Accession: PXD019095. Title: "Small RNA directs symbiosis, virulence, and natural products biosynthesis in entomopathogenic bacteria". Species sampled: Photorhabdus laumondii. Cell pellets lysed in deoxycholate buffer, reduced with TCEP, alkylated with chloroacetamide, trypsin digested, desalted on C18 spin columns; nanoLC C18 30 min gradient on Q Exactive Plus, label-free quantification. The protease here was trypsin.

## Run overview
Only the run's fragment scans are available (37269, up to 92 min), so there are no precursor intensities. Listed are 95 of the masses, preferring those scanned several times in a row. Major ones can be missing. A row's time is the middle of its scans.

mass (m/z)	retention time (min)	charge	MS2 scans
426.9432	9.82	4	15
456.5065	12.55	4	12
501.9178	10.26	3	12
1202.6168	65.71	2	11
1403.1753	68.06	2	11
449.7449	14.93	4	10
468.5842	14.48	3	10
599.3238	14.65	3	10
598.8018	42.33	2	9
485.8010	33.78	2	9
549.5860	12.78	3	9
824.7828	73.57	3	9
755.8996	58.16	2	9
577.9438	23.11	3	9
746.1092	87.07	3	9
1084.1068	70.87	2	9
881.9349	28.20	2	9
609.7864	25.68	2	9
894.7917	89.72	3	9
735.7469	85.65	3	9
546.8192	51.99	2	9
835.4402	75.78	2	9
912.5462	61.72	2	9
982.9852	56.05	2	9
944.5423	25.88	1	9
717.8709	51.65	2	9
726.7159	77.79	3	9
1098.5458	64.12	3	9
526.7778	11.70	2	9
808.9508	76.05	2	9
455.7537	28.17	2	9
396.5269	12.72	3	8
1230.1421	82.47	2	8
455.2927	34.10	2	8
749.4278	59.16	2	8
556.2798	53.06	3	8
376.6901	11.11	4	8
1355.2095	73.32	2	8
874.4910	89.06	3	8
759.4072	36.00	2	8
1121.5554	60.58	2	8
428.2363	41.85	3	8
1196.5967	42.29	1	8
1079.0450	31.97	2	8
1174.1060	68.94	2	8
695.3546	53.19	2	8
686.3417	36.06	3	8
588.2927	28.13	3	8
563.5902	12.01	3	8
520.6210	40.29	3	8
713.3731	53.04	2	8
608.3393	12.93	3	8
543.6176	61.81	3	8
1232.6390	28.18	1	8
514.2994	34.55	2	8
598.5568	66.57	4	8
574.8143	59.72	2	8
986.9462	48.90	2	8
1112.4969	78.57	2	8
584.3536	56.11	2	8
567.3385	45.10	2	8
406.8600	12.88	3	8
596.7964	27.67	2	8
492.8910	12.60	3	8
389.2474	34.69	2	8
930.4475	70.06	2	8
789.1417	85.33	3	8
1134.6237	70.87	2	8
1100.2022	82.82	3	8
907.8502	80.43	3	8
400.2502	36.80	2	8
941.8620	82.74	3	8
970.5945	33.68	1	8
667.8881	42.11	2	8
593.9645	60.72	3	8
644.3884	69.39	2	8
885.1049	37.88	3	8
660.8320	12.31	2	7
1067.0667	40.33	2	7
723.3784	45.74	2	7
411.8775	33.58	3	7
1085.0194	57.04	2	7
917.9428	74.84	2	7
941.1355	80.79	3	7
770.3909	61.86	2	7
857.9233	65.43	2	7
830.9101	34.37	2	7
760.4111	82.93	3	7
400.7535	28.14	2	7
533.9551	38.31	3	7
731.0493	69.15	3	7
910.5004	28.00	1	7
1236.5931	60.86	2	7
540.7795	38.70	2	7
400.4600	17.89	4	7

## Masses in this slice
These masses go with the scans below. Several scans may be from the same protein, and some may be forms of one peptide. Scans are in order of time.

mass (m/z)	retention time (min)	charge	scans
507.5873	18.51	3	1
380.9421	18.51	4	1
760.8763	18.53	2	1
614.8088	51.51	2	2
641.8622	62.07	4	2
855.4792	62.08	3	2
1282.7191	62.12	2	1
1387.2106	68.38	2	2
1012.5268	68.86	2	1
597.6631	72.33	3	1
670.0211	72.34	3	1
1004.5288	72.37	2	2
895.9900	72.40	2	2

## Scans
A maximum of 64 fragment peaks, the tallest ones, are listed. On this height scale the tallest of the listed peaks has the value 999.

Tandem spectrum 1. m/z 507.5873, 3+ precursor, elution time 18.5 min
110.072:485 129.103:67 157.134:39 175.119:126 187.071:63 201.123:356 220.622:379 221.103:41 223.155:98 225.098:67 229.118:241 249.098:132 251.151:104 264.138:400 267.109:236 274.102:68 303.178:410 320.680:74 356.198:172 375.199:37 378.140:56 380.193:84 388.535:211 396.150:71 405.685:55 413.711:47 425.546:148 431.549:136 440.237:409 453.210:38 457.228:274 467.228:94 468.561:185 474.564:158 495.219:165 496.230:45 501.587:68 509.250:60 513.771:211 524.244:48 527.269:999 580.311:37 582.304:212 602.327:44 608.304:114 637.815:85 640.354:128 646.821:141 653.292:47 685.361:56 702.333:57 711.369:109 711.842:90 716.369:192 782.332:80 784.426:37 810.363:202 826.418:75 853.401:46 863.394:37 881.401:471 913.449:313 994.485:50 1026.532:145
Leading candidate: VEEHISDAISHGAR
Posterior probability: 99%
Next best: none
From: Succinate-semialdehyde dehydrogenase (GPY51_03460, A0A6L9JMJ0)
Labelled peaks: 527.269 (y5+); 110.072 (immonium H); 881.401 (b8+); 303.178 (y3+); 440.237 (y4+); 264.138 (y5++); 220.622 (y4++); 201.123 (a2+); 913.449 (y9+); 457.228 (y9++); 229.118 (b2+); 267.109 (internal EH); 582.304 (y11++); 388.535 (y11+++); 513.771 (y10++); 810.363 (b7+); 356.198 (y7++); 495.219 (b4+); 474.564 (y13+++); 1026.532 (y10+); 646.821 (y12++); 431.549 (y12+++); 249.098 (internal EH-H2O); 640.354 (y6+); 175.119 (y1+); 608.304 (b5+); 251.151 (internal HI); 223.155 (internal HI-CO); 467.228 (a4+); 637.815 (y12-H2O++); 380.193 (internal EHI); 826.418 (y8+); 320.680 (y6++); 396.150 (internal EEH); 501.587 (precursor-H2O+++); 274.102 (internal SDA); 225.098 (internal SH); 187.071 (internal DA); 702.333 (y13-H2O++); 378.140 (internal EEH-H2O); 405.685 (b7++); 994.485 (b9+); 413.711 (y8++); 853.401 (a8+); 496.230 (b4+ iso1); 453.210 (internal HISD); 580.311 (a5+); 863.394 (b8-H2O+)

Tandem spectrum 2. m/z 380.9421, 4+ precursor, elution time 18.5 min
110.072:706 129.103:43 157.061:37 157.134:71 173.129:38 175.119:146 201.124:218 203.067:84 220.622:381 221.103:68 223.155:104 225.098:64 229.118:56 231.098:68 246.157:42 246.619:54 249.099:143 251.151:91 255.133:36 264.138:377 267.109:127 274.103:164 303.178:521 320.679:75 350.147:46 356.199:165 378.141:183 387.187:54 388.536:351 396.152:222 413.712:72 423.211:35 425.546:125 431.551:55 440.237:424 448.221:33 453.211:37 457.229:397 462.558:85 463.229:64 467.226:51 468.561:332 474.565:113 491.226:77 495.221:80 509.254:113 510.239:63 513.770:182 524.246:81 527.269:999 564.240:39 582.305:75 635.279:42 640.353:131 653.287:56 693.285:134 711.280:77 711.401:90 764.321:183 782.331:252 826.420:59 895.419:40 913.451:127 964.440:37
Same neutral mass as scan 1, at another charge and at about the same time. Recurring here: that scan's y8++, y9+, y9++, y10++, y11++, y11+++, y12+++ and y13+++.
Leading candidate: VEEHISDAISHGAR
Posterior probability: 99%
Next best: none
From: Succinate-semialdehyde dehydrogenase (GPY51_03460, A0A6L9JMJ0)
Labelled peaks: 527.269 (y5+); 110.072 (immonium H); 303.178 (y3+); 440.237 (y4+); 457.229 (y9++); 220.622 (y4++); 264.138 (y5++); 388.536 (y11+++); 396.152 (internal EEH); 201.124 (a2+); 378.141 (internal EEH-H2O); 513.770 (y10++); 356.199 (y7++); 274.103 (internal SDA); 175.119 (y1+); 249.099 (internal EH-H2O); 640.353 (y6+); 913.451 (y9+); 267.109 (internal EH); 474.565 (y13+++); 509.254 (y5-H2O+); 223.155 (internal HI-CO); 251.151 (internal HI); 203.067 (internal SD); 495.221 (b4+); 582.305 (y11++); 320.679 (y6++); 413.712 (y8++); 225.098 (internal SH); 510.239 (y5-NH3+); 826.420 (y8+); 229.118 (b2+); 431.551 (y12+++); 387.187 (internal ISDA); 467.226 (a4+); 246.157 (y2+); 453.211 (internal HISD); 255.133 (y5-H2O++); 423.211 (y4-NH3+); 448.221 (y9-H2O++)

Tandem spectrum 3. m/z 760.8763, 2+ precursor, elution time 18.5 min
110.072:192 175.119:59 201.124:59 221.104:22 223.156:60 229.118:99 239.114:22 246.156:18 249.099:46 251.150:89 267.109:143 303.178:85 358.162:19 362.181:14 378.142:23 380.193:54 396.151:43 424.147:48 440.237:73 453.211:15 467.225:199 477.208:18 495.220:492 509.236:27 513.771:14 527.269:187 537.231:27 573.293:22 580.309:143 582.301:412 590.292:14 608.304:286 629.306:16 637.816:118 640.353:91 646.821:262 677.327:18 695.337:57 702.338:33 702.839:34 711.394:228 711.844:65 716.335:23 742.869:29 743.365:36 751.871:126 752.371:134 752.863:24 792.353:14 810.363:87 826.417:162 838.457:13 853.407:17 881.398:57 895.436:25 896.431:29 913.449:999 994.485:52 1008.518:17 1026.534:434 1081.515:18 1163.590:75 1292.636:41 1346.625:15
Same neutral mass as scan 2, in a different charge state and at about the same time. Shared peaks include scan 2's y3+, y4+, y5+, y6+, y8+, y9+, y10++ and y11++.
Leading candidate: VEEHISDAISHGAR
Posterior probability: 99%
Next best: none
From: Succinate-semialdehyde dehydrogenase (GPY51_03460, A0A6L9JMJ0)
Labelled peaks: 913.449 (y9+); 495.220 (b4+); 1026.534 (y10+); 582.301 (y11++); 608.304 (b5+); 646.821 (y12++); 711.394 (y7+); 467.225 (a4+); 110.072 (immonium H); 527.269 (y5+); 826.417 (y8+); 580.309 (a5+); 267.109 (internal EH); 752.371 (precursor-H2O++ iso1); 751.871 (precursor-H2O++); 637.816 (y12-H2O++); 229.118 (b2+); 640.353 (y6+); 251.150 (internal HI); 810.363 (b7+); 303.178 (y3+); 1163.590 (y11+); 440.237 (y4+); 223.156 (internal HI-CO); 201.124 (a2+); 175.119 (y1+); 881.398 (b8+); 695.337 (b6+); 380.193 (internal EHI); 994.485 (b9+); 249.099 (internal EH-H2O); 396.151 (internal EEH); 1292.636 (y12+); 702.839 (y13-H2O++ iso1); 702.338 (y13-H2O++); 896.431 (y9-NH3+); 509.236 (internal EEHI); 895.436 (y9-H2O+); 752.863 (precursor-H2O++ iso2); 378.142 (internal EEH-H2O); 573.293 (y11-H2O++); 239.114 (internal EH-CO); 358.162 (b3+); 677.327 (b6-H2O+); 1081.515 (b10+); 477.208 (b4-H2O+); 246.156 (y2+); 853.407 (a8+); 1008.518 (y10-H2O+); 453.211 (internal HISD); 1346.625 (b13+); 362.181 (internal EHI-H2O); 513.771 (y10++); 792.353 (b7-H2O+); 590.292 (b5-H2O+)

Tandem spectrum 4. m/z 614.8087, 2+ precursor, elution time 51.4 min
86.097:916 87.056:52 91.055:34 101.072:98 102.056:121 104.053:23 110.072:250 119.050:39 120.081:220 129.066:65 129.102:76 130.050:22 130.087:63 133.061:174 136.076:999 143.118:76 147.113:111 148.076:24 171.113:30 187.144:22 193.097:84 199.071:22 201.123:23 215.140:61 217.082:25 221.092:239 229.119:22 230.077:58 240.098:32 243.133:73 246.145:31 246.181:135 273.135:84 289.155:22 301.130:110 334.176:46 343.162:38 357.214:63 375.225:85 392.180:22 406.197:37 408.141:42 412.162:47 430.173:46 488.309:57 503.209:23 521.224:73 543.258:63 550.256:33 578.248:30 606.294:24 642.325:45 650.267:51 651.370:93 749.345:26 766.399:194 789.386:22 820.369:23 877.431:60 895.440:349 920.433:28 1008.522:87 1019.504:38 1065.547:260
Leading candidate: YGIEDYLEVK
Posterior probability: 99%
Next best: none
From: Succinate-semialdehyde dehydrogenase (GPY51_03460, A0A6L9JMJ0)
Labelled peaks: 136.076 (immonium Y); 86.097 (immonium L/I); 895.440 (y7+); 1065.547 (y9+); 221.092 (b2+); 766.399 (y6+); 246.181 (y2+); 102.056 (immonium E); 147.113 (y1+); 651.370 (y5+); 1008.522 (y8+); 375.225 (y3+); 193.097 (a2+); 129.102 (y1-H2O+); 143.118 (internal GI-CO); 243.133 (internal IE); 521.224 (internal IEDY); 357.214 (y3-H2O+); 130.087 (y1-NH3+); 215.140 (internal IE-CO); 877.431 (y7-H2O+); 488.309 (y4+); 334.176 (b3+); 408.141 (internal EDY); 406.197 (internal YLE); 550.256 (a5+); 171.113 (internal GI); 578.248 (b5+); 606.294 (precursor-NH3++); 201.123 (internal EV-CO); 229.119 (internal EV); 392.180 (internal DYL)

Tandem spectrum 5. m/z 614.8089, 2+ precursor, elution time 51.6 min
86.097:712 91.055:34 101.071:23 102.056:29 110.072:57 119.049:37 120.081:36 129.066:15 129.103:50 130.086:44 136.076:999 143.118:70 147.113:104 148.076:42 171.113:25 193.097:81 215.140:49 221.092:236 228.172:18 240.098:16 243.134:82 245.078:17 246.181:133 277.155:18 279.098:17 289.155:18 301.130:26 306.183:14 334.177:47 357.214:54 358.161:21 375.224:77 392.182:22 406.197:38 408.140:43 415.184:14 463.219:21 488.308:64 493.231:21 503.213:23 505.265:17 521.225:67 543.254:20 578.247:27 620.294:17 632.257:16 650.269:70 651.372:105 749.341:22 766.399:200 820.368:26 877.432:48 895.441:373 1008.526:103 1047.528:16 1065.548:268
The same precursor as scan 4 and at about the same time. Recurring here: that scan's y2+, y3+, y4+, y5+, y6+, y7+, y8+ and y9+.
Leading candidate: YGIEDYLEVK
Posterior probability: 99%
Next best: none
From: Succinate-semialdehyde dehydrogenase (GPY51_03460, A0A6L9JMJ0)
Labelled peaks: 136.076 (immonium Y); 86.097 (immonium L/I); 895.441 (y7+); 1065.548 (y9+); 221.092 (b2+); 766.399 (y6+); 246.181 (y2+); 651.372 (y5+); 147.113 (y1+); 1008.526 (y8+); 243.134 (internal IE); 193.097 (a2+); 375.224 (y3+); 143.118 (internal GI-CO); 521.225 (internal IEDY); 488.308 (y4+); 357.214 (y3-H2O+); 129.103 (y1-H2O+); 215.140 (internal IE-CO); 877.432 (y7-H2O+); 334.177 (b3+); 130.086 (y1-NH3+); 408.140 (internal EDY); 406.197 (internal YLE); 102.056 (immonium E); 578.247 (b5+); 171.113 (internal GI); 392.182 (internal DYL); 463.219 (b4+); 358.161 (internal IED); 228.172 (y2-H2O+); 277.155 (internal YL); 279.098 (internal DY); 245.078 (internal ED); 505.265 (internal YLEV); 1047.528 (y9-H2O+); 306.183 (a3+); 415.184 (internal GIED)

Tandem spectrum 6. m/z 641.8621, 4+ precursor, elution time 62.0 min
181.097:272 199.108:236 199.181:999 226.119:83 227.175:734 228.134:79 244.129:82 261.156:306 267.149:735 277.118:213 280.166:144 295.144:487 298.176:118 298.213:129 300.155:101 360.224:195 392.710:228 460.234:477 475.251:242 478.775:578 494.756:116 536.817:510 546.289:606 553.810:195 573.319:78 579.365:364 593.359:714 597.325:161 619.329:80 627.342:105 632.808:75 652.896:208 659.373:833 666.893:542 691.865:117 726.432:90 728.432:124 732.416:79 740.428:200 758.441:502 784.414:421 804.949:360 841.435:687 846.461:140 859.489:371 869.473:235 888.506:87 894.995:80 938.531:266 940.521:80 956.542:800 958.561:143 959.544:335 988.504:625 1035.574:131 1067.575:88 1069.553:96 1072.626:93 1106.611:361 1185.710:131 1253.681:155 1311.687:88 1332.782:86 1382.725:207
Leading candidate: ILAGGKPHALGGLFFEPTVLADVNK
Posterior probability: 99%
Next best: none
From: Succinate-semialdehyde dehydrogenase (GPY51_03460, A0A6L9JMJ0)
Labelled peaks: 199.181 (a2+); 659.373 (y6+); 956.542 (y9+); 227.175 (b2+); 593.359 (b13++); 546.289 (y5+); 478.775 (y9++); 666.893 (b14++); 536.817 (b12++); 758.441 (y7+); 859.489 (y8+); 804.949 (b16++); 261.156 (y2+); 181.097 (internal PT-H2O); 938.531 (y9-H2O+); 475.251 (y4+); 199.108 (internal PT); 277.118 (internal FE); 740.428 (b15++); 360.224 (y3+); 597.325 (internal PTVLAD); 280.166 (internal PTV-H2O); 1185.710 (b13+); 298.213 (b3+); 298.176 (internal PTV); 300.155 (internal LAD); 1072.626 (b12+); 1067.575 (y10-H2O+); 1332.782 (b14+); 244.129 (y2-NH3+); 894.995 (b18-H2O++); 228.134 (internal LGG)
Likely co-fragmented peptide: FFFGPNLPMGR, charge 2, m/z 641.82; its peaks: 295.144 (b2+); 460.234 (y4+); 573.319 (y5+); 784.414 (y7+); 841.435 (y8+); 988.504 (y9+)

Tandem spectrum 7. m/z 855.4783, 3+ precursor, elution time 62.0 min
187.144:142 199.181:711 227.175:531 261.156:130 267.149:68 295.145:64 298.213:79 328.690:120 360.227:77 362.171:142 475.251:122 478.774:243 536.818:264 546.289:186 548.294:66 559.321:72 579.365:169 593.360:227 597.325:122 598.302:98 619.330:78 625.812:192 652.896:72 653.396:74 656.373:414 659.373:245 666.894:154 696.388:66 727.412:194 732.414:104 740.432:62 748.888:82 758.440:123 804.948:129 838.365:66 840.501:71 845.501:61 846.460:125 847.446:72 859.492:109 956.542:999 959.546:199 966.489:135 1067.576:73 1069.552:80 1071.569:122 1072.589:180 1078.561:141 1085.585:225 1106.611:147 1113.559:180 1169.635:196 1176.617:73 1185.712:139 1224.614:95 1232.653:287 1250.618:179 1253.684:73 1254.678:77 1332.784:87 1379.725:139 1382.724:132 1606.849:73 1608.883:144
The same neutral mass as scan 6, at another charge and at about the same time. The peaks in common include that scan's y3+, y4+, y5+, y6+, y7+, y8+, y9+ and y9++.
Leading candidate: ILAGGKPHALGGLFFEPTVLADVNK
Posterior probability: 99%
Next best: none
From: Succinate-semialdehyde dehydrogenase (GPY51_03460, A0A6L9JMJ0)
Labelled peaks: 956.542 (y9+); 199.181 (a2+); 227.175 (b2+); 1232.653 (y11+); 536.818 (b12++); 659.373 (y6+); 478.774 (y9++); 593.360 (b13++); 1085.585 (y10+); 1169.635 (y23++); 546.289 (y5+); 666.894 (b14++); 1608.883 (b16+); 1379.725 (y12+); 1185.712 (b13+); 261.156 (y2+); 804.948 (b16++); 758.440 (y7+); 475.251 (y4+); 597.325 (internal PTVLAD); 859.492 (y8+); 1332.784 (b14+); 298.213 (b3+); 360.227 (y3+); 1067.576 (y10-H2O+); 1606.849 (y15+); 267.149 (internal FF-CO); 295.145 (internal FF); 740.432 (b15++); 845.501 (b9+)

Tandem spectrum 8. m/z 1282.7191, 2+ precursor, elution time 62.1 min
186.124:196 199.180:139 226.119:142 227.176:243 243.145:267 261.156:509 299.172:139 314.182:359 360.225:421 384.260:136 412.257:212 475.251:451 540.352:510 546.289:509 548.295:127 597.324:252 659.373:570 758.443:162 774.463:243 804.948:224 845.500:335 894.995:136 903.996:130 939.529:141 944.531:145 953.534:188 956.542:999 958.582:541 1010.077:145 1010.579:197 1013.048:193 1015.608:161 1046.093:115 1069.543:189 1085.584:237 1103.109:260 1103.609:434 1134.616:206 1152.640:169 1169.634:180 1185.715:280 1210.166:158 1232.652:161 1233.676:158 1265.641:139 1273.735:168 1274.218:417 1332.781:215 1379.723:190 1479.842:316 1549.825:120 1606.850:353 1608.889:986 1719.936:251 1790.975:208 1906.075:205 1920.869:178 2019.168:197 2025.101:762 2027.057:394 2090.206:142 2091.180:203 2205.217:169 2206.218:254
Same neutral mass as scan 6, in a different charge state and at about the same time. Shared peaks include that scan's b16++, y2+, y3+, y4+, y5+, y6+, y7+ and y9+.
Leading candidate: ILAGGKPHALGGLFFEPTVLADVNK
Posterior probability: 99%
Next best: none
From: Succinate-semialdehyde dehydrogenase (GPY51_03460, A0A6L9JMJ0)
Labelled peaks: 956.542 (y9+); 1608.889 (b16+); 2025.101 (y19+); 659.373 (y6+); 958.582 (b10+); 540.352 (b6+); 546.289 (y5+); 261.156 (y2+); 475.251 (y4+); 1103.609 (b22++ iso1); 360.225 (y3+); 314.182 (internal AGGK); 1606.850 (y15+); 845.500 (b9+); 1479.842 (b15+); 1185.715 (b13+); 243.145 (y2-H2O+); 1103.109 (b22++); 2206.218 (b22+ iso1); 597.324 (internal PTVLAD); 1719.936 (y16+); 774.463 (b8+); 227.176 (b2+); 1085.584 (y10+); 804.948 (b16++); 1332.781 (b14+); 412.257 (b5+); 1790.975 (y17+); 1906.075 (b19+); 1010.579 (b20++ iso1); 186.124 (internal GK); 1013.048 (y19++); 1379.723 (y12+); 953.534 (b19++); 1169.634 (y23++); 1152.640 (b23++); 2205.217 (b22+); 758.443 (y7+); 1015.608 (b11+); 1232.652 (y11+); 1233.676 (y11+ iso1); 944.531 (b19-H2O++); 1010.077 (b20++); 199.180 (a2+); 299.172 (internal LAGG); 384.260 (a5+); 894.995 (b18-H2O++); 903.996 (b18++); 1549.825 (y14+)

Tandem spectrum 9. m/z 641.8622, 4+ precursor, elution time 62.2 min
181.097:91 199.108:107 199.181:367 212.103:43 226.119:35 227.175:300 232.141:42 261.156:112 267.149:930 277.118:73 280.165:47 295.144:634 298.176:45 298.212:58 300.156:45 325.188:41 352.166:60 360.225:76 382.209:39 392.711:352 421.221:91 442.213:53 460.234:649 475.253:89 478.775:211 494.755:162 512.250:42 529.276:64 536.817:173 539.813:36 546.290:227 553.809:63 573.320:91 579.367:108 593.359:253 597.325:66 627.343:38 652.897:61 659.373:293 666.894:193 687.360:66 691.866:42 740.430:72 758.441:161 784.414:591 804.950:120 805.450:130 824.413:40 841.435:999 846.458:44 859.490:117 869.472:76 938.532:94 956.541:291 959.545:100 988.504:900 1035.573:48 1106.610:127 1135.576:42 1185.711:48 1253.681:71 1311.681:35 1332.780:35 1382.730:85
The same precursor as scan 6 and at about the same time. The peaks in common include scan 6's y3+, y4+, y5+, y6+, y7+, y8+, y9+ and y9++.
Leading candidate: ILAGGKPHALGGLFFEPTVLADVNK
Posterior probability: 99%
Next best: none
From: Succinate-semialdehyde dehydrogenase (GPY51_03460, A0A6L9JMJ0)
Labelled peaks: 199.181 (a2+); 227.175 (b2+); 659.373 (y6+); 956.541 (y9+); 593.359 (b13++); 546.290 (y5+); 478.775 (y9++); 666.894 (b14++); 536.817 (b12++); 758.441 (y7+); 805.450 (b16++ iso1); 804.950 (b16++); 859.490 (y8+); 261.156 (y2+); 938.532 (y9-H2O+); 475.253 (y4+); 360.225 (y3+); 740.430 (b15++); 597.325 (internal PTVLAD); 298.212 (b3+); 1185.711 (b13+); 280.165 (internal PTV-H2O); 300.156 (internal LAD); 298.176 (internal PTV); 1332.780 (b14+)
Likely co-fragmented peptide: FFFGPNLPMGR, charge 2, m/z 641.82; its peaks: 232.141 (y2+); 295.144 (b2+); 442.213 (b3+); 460.234 (y4+); 573.320 (y5+); 687.360 (y6+); 784.414 (y7+); 841.435 (y8+); 988.504 (y9+); 1135.576 (y10+)

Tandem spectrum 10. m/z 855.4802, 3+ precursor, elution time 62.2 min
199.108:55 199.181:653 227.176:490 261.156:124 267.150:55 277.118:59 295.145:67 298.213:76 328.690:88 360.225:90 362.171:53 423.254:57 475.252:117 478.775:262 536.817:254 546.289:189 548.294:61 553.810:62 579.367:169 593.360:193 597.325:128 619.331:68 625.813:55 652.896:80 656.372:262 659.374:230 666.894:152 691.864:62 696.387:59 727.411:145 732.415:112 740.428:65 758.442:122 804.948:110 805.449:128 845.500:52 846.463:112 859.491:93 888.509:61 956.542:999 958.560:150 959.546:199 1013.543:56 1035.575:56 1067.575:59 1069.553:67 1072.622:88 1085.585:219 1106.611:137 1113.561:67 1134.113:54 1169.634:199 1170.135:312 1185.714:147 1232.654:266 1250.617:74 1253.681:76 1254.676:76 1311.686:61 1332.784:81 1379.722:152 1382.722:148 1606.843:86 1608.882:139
The same neutral mass as scan 6, at another charge and at about the same time. Shared peaks include scan 6's y3+, y4+, y5+, y6+, y7+, y8+, y9+ and y9++.
Leading candidate: ILAGGKPHALGGLFFEPTVLADVNK
Posterior probability: 99%
Next best: none
From: Succinate-semialdehyde dehydrogenase (GPY51_03460, A0A6L9JMJ0)
Labelled peaks: 956.542 (y9+); 199.181 (a2+); 227.176 (b2+); 1170.135 (y23++ iso1); 1232.654 (y11+); 478.775 (y9++); 536.817 (b12++); 659.374 (y6+); 1085.585 (y10+); 1169.634 (y23++); 593.360 (b13++); 546.289 (y5+); 1379.722 (y12+); 666.894 (b14++); 1185.714 (b13+); 1608.882 (b16+); 597.325 (internal PTVLAD); 805.449 (b16++ iso1); 261.156 (y2+); 758.442 (y7+); 475.252 (y4+); 804.948 (b16++); 859.491 (y8+); 360.225 (y3+); 1072.622 (b12+); 1606.843 (y15+); 1332.784 (b14+); 298.213 (b3+); 295.145 (internal FF); 740.428 (b15++); 1067.575 (y10-H2O+); 277.118 (internal FE); 423.254 (b9++); 267.150 (internal FF-CO); 199.108 (internal PT); 1134.113 (y22++); 845.500 (b9+)

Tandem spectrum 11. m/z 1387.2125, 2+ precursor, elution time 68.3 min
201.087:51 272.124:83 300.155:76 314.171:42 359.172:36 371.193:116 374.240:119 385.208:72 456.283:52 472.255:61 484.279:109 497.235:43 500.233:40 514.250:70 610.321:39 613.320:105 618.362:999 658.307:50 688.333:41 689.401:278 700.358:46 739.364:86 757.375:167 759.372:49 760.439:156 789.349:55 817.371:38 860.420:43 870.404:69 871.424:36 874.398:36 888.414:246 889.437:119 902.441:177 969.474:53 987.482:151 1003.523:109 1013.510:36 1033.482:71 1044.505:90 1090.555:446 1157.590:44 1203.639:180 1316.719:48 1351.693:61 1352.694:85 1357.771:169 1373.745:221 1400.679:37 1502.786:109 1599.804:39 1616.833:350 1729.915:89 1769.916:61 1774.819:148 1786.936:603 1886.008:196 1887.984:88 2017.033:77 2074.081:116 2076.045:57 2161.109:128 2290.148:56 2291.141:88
Leading candidate: VAEALESGMVGINEGLISNEAAPFGGIK
Posterior probability: 99%
Next best: none
From: Succinate-semialdehyde dehydrogenase (GPY51_03460, A0A6L9JMJ0)
Labelled peaks: 618.362 (y6+); 1786.936 (y18+); 1090.555 (y11+); 1616.833 (y16+); 689.401 (y7+); 888.414 (b9+); 1373.745 (y14+); 1886.008 (y19+); 1203.639 (y12+); 757.375 (b8+); 760.439 (y8+); 987.482 (b10+); 2161.109 (y22+); 374.240 (y4+); 371.193 (b4+); 2074.081 (y21+); 484.279 (b5+); 1003.523 (y10+); 1502.786 (y15+); 613.320 (b6+); 1044.505 (b11+); 1729.915 (y17+); 2291.141 (y23+ iso1); 739.364 (b8-H2O+); 272.124 (internal AEA); 2017.033 (y20+); 300.155 (b3+); 385.208 (internal AEAL); 870.404 (b9-H2O+); 472.255 (internal PFGGI); 1769.916 (y18-NH3+); 2290.148 (y23+); 969.474 (b10-H2O+); 456.283 (a5+); 201.087 (internal AE); 1316.719 (y13+); 700.358 (b7+); 1157.590 (b12+); 860.420 (a9+); 314.171 (internal EAL); 1599.804 (y16-NH3+); 1400.679 (b14+); 359.172 (internal PFGG)

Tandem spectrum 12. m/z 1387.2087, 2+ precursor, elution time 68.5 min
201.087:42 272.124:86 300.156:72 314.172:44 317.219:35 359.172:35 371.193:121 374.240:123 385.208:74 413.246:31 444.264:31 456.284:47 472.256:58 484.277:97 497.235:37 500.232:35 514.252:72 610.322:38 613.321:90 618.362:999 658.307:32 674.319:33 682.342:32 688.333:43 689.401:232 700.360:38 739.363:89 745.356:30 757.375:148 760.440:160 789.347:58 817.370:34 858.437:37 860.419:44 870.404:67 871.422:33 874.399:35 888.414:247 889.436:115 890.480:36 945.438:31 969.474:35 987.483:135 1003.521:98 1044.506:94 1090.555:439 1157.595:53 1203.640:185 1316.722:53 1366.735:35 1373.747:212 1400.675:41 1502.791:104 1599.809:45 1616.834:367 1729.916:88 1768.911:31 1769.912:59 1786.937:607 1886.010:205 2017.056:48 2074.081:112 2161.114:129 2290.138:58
Same precursor as scan 11 and at about the same time. Shared peaks include scan 11's y16+, y17+, y18+, y19+, y20+, y21+, y22+ and y23+.
Leading candidate: VAEALESGMVGINEGLISNEAAPFGGIK
Posterior probability: 99%
Next best: none
From: Succinate-semialdehyde dehydrogenase (GPY51_03460, A0A6L9JMJ0)
Labelled peaks: 618.362 (y6+); 1786.937 (y18+); 1090.555 (y11+); 1616.834 (y16+); 888.414 (b9+); 689.401 (y7+); 1373.747 (y14+); 1886.010 (y19+); 1203.640 (y12+); 760.440 (y8+); 757.375 (b8+); 987.483 (b10+); 2161.114 (y22+); 374.240 (y4+); 371.193 (b4+); 2074.081 (y21+); 1502.791 (y15+); 1003.521 (y10+); 484.277 (b5+); 1044.506 (b11+); 613.321 (b6+); 739.363 (b8-H2O+); 1729.916 (y17+); 272.124 (internal AEA); 385.208 (internal AEAL); 300.156 (b3+); 870.404 (b9-H2O+); 1769.912 (y18-NH3+); 472.256 (internal PFGGI); 2290.138 (y23+); 1316.722 (y13+); 1157.595 (b12+); 2017.056 (y20+); 456.284 (a5+); 1599.809 (y16-NH3+); 860.419 (a9+); 314.172 (internal EAL); 201.087 (internal AE); 1400.675 (b14+); 359.172 (internal PFGG); 969.474 (b10-H2O+); 317.219 (y3+); 871.422 (b9-H2O+ iso1); 682.342 (b7-H2O+); 413.246 (internal EGLI)

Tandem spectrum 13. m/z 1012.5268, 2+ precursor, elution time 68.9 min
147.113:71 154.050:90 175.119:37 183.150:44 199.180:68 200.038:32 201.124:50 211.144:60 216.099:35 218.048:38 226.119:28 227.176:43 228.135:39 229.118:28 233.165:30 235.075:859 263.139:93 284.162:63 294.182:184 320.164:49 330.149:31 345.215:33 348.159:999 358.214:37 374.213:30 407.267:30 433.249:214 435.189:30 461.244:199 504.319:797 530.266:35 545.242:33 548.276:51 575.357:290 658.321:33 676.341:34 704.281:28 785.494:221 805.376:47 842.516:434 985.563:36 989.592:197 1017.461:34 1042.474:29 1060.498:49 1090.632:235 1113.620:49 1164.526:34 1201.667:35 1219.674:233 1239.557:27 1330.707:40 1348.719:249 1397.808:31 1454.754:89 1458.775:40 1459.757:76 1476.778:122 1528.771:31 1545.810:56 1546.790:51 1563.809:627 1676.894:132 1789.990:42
Leading candidate: SM[+15.9949]LISQEETFGPIAPLFK
Posterior probability: 99%
Next best: none
From: Succinate-semialdehyde dehydrogenase (GPY51_03460, A0A6L9JMJ0)
Labelled peaks: 348.159 (b3+); 235.075 (b2+); 504.319 (y4+); 1563.809 (y14+); 842.516 (y8+); 575.357 (y5+); 1348.719 (y12+); 1090.632 (y10+); 1219.674 (y11+); 785.494 (y7+); 433.249 (a4+); 461.244 (b4+); 989.592 (y9+); 294.182 (y2+); 1676.894 (y15+); 1476.778 (y13+); 1459.757 (y13-NH3+); 147.113 (y1+); 199.180 (internal LI-CO); 284.162 (b3-CH4SO+); 211.144 (internal PI); 1545.810 (y14-H2O+); 548.276 (b5+); 1546.790 (y14-NH3+); 201.124 (internal IS); 320.164 (a3+); 805.376 (b7+); 183.150 (internal PI-CO); 227.176 (internal LI); 1789.990 (y16+); 1458.775 (y13-H2O+); 1330.707 (y12-H2O+); 358.214 (internal PLF); 530.266 (b5-H2O+); 1201.667 (y11-H2O+); 216.099 (internal SQ); 1164.526 (b10-H2O+); 676.341 (b6+); 1017.461 (b9-H2O+); 658.321 (b6-H2O+); 330.149 (b3-H2O+); 374.213 (internal M[+15.9949]LI); 435.189 (internal ETFG); 407.267 (y3+); 1239.557 (b11+)

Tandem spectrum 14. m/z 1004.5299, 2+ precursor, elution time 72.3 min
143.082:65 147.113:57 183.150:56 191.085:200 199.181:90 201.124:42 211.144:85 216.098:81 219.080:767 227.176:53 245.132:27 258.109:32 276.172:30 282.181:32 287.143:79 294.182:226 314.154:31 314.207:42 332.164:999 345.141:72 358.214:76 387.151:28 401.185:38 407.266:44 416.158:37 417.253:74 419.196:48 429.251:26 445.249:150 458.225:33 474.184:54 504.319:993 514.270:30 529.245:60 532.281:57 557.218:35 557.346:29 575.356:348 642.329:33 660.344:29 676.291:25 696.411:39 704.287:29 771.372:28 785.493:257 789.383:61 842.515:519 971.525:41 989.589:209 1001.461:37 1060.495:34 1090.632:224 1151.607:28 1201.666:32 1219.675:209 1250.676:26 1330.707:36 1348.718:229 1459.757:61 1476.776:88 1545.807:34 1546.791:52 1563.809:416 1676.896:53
Compared with scan 13, the neutral mass is about 15.99 Da lighter. The peaks in common include that scan's y8+, y9+, y10+, y11+, y12+, y13+, y14+ and y15+. Shifted by that mass: that scan's b2+ to 219.080, b3+ to 332.164, b4+ to 445.249, b5+ to 532.281, b6+ to 660.344.
Leading candidate: SMLISQEETFGPIAPLFK
Posterior probability: 99%
Next best: none
From: Succinate-semialdehyde dehydrogenase (GPY51_03460, A0A6L9JMJ0)
Labelled peaks: 332.164 (b3+); 504.319 (y4+); 219.080 (b2+); 842.515 (y8+); 1563.809 (y14+); 575.356 (y5+); 785.493 (y7+); 1348.718 (y12+); 294.182 (y2+); 1090.632 (y10+); 989.589 (y9+); 1219.675 (y11+); 191.085 (a2+); 445.249 (b4+); 199.181 (internal LI-CO); 1476.776 (y13+); 211.144 (internal PI); 216.098 (internal SQ); 358.214 (internal MLI); 417.253 (a4+); 345.141 (internal SQE); 1459.757 (y13-NH3+); 789.383 (b7+); 147.113 (y1+); 532.281 (b5+); 183.150 (internal PI-CO); 474.184 (internal SQEE); 1676.896 (y15+); 227.176 (internal LI); 1546.791 (y14-NH3+); 407.266 (y3+); 201.124 (internal IS); 314.207 (internal LIS); 1001.461 (b9-H2O+); 1330.707 (y12-H2O+); 1545.807 (y14-H2O+); 458.225 (internal ISQE); 642.329 (b6-H2O+); 258.109 (internal QE); 1201.666 (y11-H2O+); 282.181 (internal PIA); 314.154 (b3-H2O+); 514.270 (b5-H2O+); 276.172 (y2-H2O+); 660.344 (b6+); 771.372 (b7-H2O+); 387.151 (internal QEE); 245.132 (internal ML); 429.251 (internal APLF)

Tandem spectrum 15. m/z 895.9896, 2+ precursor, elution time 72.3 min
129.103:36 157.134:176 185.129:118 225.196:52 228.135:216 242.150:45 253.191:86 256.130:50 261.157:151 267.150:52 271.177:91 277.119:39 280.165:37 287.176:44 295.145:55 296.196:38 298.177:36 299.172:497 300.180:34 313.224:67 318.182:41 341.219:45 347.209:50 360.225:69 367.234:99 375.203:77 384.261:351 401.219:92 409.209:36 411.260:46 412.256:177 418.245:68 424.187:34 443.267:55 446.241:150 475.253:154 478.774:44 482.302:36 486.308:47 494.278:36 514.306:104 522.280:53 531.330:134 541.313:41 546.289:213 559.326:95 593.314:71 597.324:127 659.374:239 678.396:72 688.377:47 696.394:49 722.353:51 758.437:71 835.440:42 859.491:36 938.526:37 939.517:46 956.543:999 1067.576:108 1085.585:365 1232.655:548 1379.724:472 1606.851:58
Against scan 7, the neutral mass is about 773.45 Da lighter. Shared peaks include scan 7's y7+, y8+, y9+, y9++, y10+, y11+, y12+ and y15+. Shifted by that mass: scan 7's b13+ to 412.256 (b5+ here), b14+ to 559.326 (b6+ here), b16+ to 835.440 (b8+ here).
Leading candidate: ALGGLFFEPTVLADVNK
Posterior probability: 99%
Next best: none
From: Succinate-semialdehyde dehydrogenase (GPY51_03460, A0A6L9JMJ0)
Labelled peaks: 956.543 (y9+); 1232.655 (y11+); 299.172 (b4+); 1379.724 (y12+); 1085.585 (y10+); 384.261 (a5+); 659.374 (y6+); 228.135 (internal LGG); 546.289 (y5+); 412.256 (b5+); 157.134 (a2+); 475.253 (y4+); 261.157 (y2+); 531.330 (a6+); 597.324 (internal PTVLAD); 185.129 (b2+); 1067.576 (y10-H2O+); 559.326 (b6+); 271.177 (a4+); 375.203 (internal GGLF); 758.437 (y7+); 360.225 (y3+); 1606.851 (y15+); 295.145 (internal FF); 267.150 (internal FF-CO); 688.377 (b7-H2O+); 411.260 (internal PTVL); 939.517 (y9-NH3+); 242.150 (b3+); 341.219 (internal LGGL); 478.774 (y9++); 835.440 (b8+); 318.182 (internal GLF); 541.313 (b6-H2O+); 277.119 (internal FE); 938.526 (y9-H2O+); 280.165 (internal PTV-H2O); 482.302 (internal PTVLA); 298.177 (internal PTV); 859.491 (y8+); 129.103 (y1-H2O+); 424.187 (internal FFE); 300.180 (b4+ iso1)

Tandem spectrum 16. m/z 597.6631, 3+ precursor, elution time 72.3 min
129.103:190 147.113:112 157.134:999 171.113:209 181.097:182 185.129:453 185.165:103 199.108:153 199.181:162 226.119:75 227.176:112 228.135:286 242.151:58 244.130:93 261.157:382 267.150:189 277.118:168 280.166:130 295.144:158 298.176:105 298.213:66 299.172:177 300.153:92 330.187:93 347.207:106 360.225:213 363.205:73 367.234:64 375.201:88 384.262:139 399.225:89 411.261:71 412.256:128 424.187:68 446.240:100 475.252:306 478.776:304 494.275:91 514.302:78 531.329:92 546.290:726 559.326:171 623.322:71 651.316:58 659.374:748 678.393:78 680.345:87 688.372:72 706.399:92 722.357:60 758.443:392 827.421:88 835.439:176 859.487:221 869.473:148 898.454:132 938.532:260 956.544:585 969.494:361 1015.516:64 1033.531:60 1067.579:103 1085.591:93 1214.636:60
Same neutral mass as scan 15, in a different charge state and at about the same time. Recurring here: that scan's y4+, y5+, y6+, y7+, y8+, y9+, y9++ and y10+.
Leading candidate: ALGGLFFEPTVLADVNK
Posterior probability: 99%
Next best: none
From: Succinate-semialdehyde dehydrogenase (GPY51_03460, A0A6L9JMJ0)
Labelled peaks: 157.134 (a2+); 659.374 (y6+); 546.290 (y5+); 956.544 (y9+); 185.129 (b2+); 758.443 (y7+); 261.157 (y2+); 475.252 (y4+); 478.776 (y9++); 228.135 (internal LGG); 938.532 (y9-H2O+); 859.487 (y8+); 360.225 (y3+); 171.113 (internal LG); 129.103 (y1-H2O+); 267.150 (internal FF-CO); 181.097 (internal PT-H2O); 299.172 (b4+); 835.439 (b8+); 559.326 (b6+); 277.118 (internal FE); 295.144 (internal FF); 199.108 (internal PT); 384.262 (a5+); 280.166 (internal PTV-H2O); 412.256 (b5+); 147.113 (y1+); 298.176 (internal PTV); 1067.579 (y10-H2O+); 330.187 (y6++); 244.130 (y2-NH3+); 1085.591 (y10+); 531.329 (a6+); 300.153 (internal LAD); 706.399 (b7+); 399.225 (internal VLAD); 375.201 (internal GGLF); 678.393 (a7+); 411.261 (internal PTVL); 424.187 (internal FFE); 1033.531 (b10+); 1214.636 (y11-H2O+); 242.151 (b3+)

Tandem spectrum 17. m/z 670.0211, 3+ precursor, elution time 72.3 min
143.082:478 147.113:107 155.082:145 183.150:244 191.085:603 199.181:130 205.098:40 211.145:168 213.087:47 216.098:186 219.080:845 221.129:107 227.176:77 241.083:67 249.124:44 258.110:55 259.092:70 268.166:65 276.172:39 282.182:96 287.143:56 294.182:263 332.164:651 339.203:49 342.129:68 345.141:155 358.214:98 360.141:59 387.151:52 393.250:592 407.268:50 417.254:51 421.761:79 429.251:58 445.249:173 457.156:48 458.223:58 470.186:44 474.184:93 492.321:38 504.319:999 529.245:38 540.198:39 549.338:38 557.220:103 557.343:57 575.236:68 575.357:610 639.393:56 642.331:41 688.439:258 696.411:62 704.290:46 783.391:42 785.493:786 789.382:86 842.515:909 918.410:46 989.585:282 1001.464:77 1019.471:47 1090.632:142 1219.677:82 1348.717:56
Same neutral mass as scan 14, in a different charge state and at about the same time. Shared peaks include scan 14's y4+, y5+, y7+, y8+, y9+, y10+, y11+ and y12+.
Leading candidate: SMLISQEETFGPIAPLFK
Posterior probability: 99%
Next best: none
From: Succinate-semialdehyde dehydrogenase (GPY51_03460, A0A6L9JMJ0)
Labelled peaks: 504.319 (y4+); 842.515 (y8+); 219.080 (b2+); 785.493 (y7+); 332.164 (b3+); 575.357 (y5+); 191.085 (a2+); 393.250 (y7++); 989.585 (y9+); 294.182 (y2+); 688.439 (y6+); 183.150 (internal PI-CO); 216.098 (internal SQ); 445.249 (b4+); 211.145 (internal PI); 345.141 (internal SQE); 155.082 (internal GP); 1090.632 (y10+); 199.181 (internal LI-CO); 221.129 (internal TF-CO); 147.113 (y1+); 358.214 (internal MLI); 282.182 (internal PIA); 474.184 (internal SQEE); 789.382 (b7+); 1219.677 (y11+); 421.761 (y8++); 1001.464 (b9-H2O+); 227.176 (internal LI); 259.092 (internal EE); 342.129 (internal EET-H2O); 241.083 (internal EE-H2O); 268.166 (internal GPI); 360.141 (internal EET); 458.223 (internal ISQE); 429.251 (internal APLF); 639.393 (internal PIAPLF); 1348.717 (y12+); 258.110 (internal QE); 387.151 (internal QEE); 417.254 (a4+); 407.268 (y3+); 339.203 (internal GPIA); 1019.471 (b9+); 249.124 (internal TF); 642.331 (b6-H2O+); 205.098 (internal FG); 276.172 (y2-H2O+); 492.321 (internal PIAPL)

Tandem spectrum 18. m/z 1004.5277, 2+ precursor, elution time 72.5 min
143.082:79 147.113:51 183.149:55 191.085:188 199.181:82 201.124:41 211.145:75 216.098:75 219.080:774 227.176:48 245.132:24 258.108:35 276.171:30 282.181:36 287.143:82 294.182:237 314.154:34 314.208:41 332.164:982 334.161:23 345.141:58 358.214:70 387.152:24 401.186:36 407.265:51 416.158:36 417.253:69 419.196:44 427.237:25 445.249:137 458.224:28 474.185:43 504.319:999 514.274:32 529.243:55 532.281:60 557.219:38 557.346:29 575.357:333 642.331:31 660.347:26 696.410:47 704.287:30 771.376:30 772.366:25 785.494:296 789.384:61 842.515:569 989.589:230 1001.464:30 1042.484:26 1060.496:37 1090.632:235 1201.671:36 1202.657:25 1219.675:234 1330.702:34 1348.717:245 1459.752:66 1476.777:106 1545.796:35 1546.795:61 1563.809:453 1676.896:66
Same neutral mass as scan 17, in a different charge state and at about the same time. Recurring here: scan 17's y4+, y5+, y7+, y8+, y9+, y10+, y11+ and y12+.
Leading candidate: SMLISQEETFGPIAPLFK
Posterior probability: 99%
Next best: none
From: Succinate-semialdehyde dehydrogenase (GPY51_03460, A0A6L9JMJ0)
Labelled peaks: 504.319 (y4+); 332.164 (b3+); 219.080 (b2+); 842.515 (y8+); 1563.809 (y14+); 575.357 (y5+); 785.494 (y7+); 1348.717 (y12+); 294.182 (y2+); 1090.632 (y10+); 1219.675 (y11+); 989.589 (y9+); 191.085 (a2+); 445.249 (b4+); 1476.777 (y13+); 199.181 (internal LI-CO); 211.145 (internal PI); 216.098 (internal SQ); 358.214 (internal MLI); 417.253 (a4+); 1459.752 (y13-NH3+); 1676.896 (y15+); 1546.795 (y14-NH3+); 789.384 (b7+); 532.281 (b5+); 345.141 (internal SQE); 183.149 (internal PI-CO); 147.113 (y1+); 407.265 (y3+); 227.176 (internal LI); 474.185 (internal SQEE); 314.208 (internal LIS); 201.124 (internal IS); 282.181 (internal PIA); 1201.671 (y11-H2O+); 1545.796 (y14-H2O+); 258.108 (internal QE); 314.154 (b3-H2O+); 1330.702 (y12-H2O+); 514.274 (b5-H2O+); 642.331 (b6-H2O+); 1001.464 (b9-H2O+); 771.376 (b7-H2O+); 276.171 (y2-H2O+); 458.224 (internal ISQE); 427.237 (b4-H2O+); 1202.657 (y11-NH3+); 387.152 (internal QEE); 245.132 (internal ML)

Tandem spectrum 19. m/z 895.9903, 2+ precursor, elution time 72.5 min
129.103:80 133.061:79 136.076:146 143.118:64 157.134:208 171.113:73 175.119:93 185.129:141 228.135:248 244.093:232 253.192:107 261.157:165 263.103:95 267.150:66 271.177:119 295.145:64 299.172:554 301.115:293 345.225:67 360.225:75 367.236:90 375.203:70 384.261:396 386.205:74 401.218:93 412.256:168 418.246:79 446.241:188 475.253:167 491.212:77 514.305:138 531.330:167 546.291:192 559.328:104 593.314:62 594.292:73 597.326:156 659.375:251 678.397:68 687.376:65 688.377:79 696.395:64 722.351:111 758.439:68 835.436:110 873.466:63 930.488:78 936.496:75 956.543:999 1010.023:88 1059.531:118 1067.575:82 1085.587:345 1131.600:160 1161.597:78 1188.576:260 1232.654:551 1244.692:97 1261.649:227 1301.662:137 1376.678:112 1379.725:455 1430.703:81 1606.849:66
Same precursor as scan 15 and at about the same time. Recurring here: that scan's y5+, y6+, y7+, y9+, y10+, y11+, y12+ and y15+.
Leading candidate: ALGGLFFEPTVLADVNK
Posterior probability: 99%
Next best: none
From: Succinate-semialdehyde dehydrogenase (GPY51_03460, A0A6L9JMJ0)
Labelled peaks: 956.543 (y9+); 299.172 (b4+); 1232.654 (y11+); 1379.725 (y12+); 384.261 (a5+); 1085.587 (y10+); 659.375 (y6+); 228.135 (internal LGG); 157.134 (a2+); 546.291 (y5+); 412.256 (b5+); 531.330 (a6+); 475.253 (y4+); 261.157 (y2+); 597.326 (internal PTVLAD); 185.129 (b2+); 271.177 (a4+); 835.436 (b8+); 559.328 (b6+); 1067.575 (y10-H2O+); 129.103 (y1-H2O+); 688.377 (b7-H2O+); 360.225 (y3+); 171.113 (internal LG); 375.203 (internal GGLF); 758.439 (y7+); 267.150 (internal FF-CO); 1606.849 (y15+); 143.118 (internal LG-CO); 295.145 (internal FF)

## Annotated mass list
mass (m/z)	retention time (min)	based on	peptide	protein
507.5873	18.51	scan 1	VEEHISDAISHGAR	Succinate-semialdehyde dehydrogenase (A0A6L9JMJ0)
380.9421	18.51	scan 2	VEEHISDAISHGAR	Succinate-semialdehyde dehydrogenase (A0A6L9JMJ0)
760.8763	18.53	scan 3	VEEHISDAISHGAR	Succinate-semialdehyde dehydrogenase (A0A6L9JMJ0)
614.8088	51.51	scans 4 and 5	YGIEDYLEVK	Succinate-semialdehyde dehydrogenase (A0A6L9JMJ0)
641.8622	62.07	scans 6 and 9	ILAGGKPHALGGLFFEPTVLADVNK	Succinate-semialdehyde dehydrogenase (A0A6L9JMJ0)
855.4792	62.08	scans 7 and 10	ILAGGKPHALGGLFFEPTVLADVNK	Succinate-semialdehyde dehydrogenase (A0A6L9JMJ0)
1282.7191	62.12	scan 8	ILAGGKPHALGGLFFEPTVLADVNK	Succinate-semialdehyde dehydrogenase (A0A6L9JMJ0)
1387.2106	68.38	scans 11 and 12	VAEALESGMVGINEGLISNEAAPFGGIK	Succinate-semialdehyde dehydrogenase (A0A6L9JMJ0)
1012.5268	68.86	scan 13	SM[+15.9949]LISQEETFGPIAPLFK	Succinate-semialdehyde dehydrogenase (A0A6L9JMJ0)
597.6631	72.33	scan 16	ALGGLFFEPTVLADVNK	Succinate-semialdehyde dehydrogenase (A0A6L9JMJ0)
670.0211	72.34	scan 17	SMLISQEETFGPIAPLFK	Succinate-semialdehyde dehydrogenase (A0A6L9JMJ0)
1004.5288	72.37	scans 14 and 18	SMLISQEETFGPIAPLFK	Succinate-semialdehyde dehydrogenase (A0A6L9JMJ0)
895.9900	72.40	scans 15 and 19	ALGGLFFEPTVLADVNK	Succinate-semialdehyde dehydrogenase (A0A6L9JMJ0)

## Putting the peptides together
- Scans 1, 2, 3, 4, 5, 6, 7, 8, 9, 10, 11, 12, 13, 14, 15, 16, 17, 18 and 19: 6 peptides of Succinate-semialdehyde dehydrogenase (GPY51_03460, A0A6L9JMJ0). These scans cover residues 342-398, 431-458 and 469-478 of its 490 residues.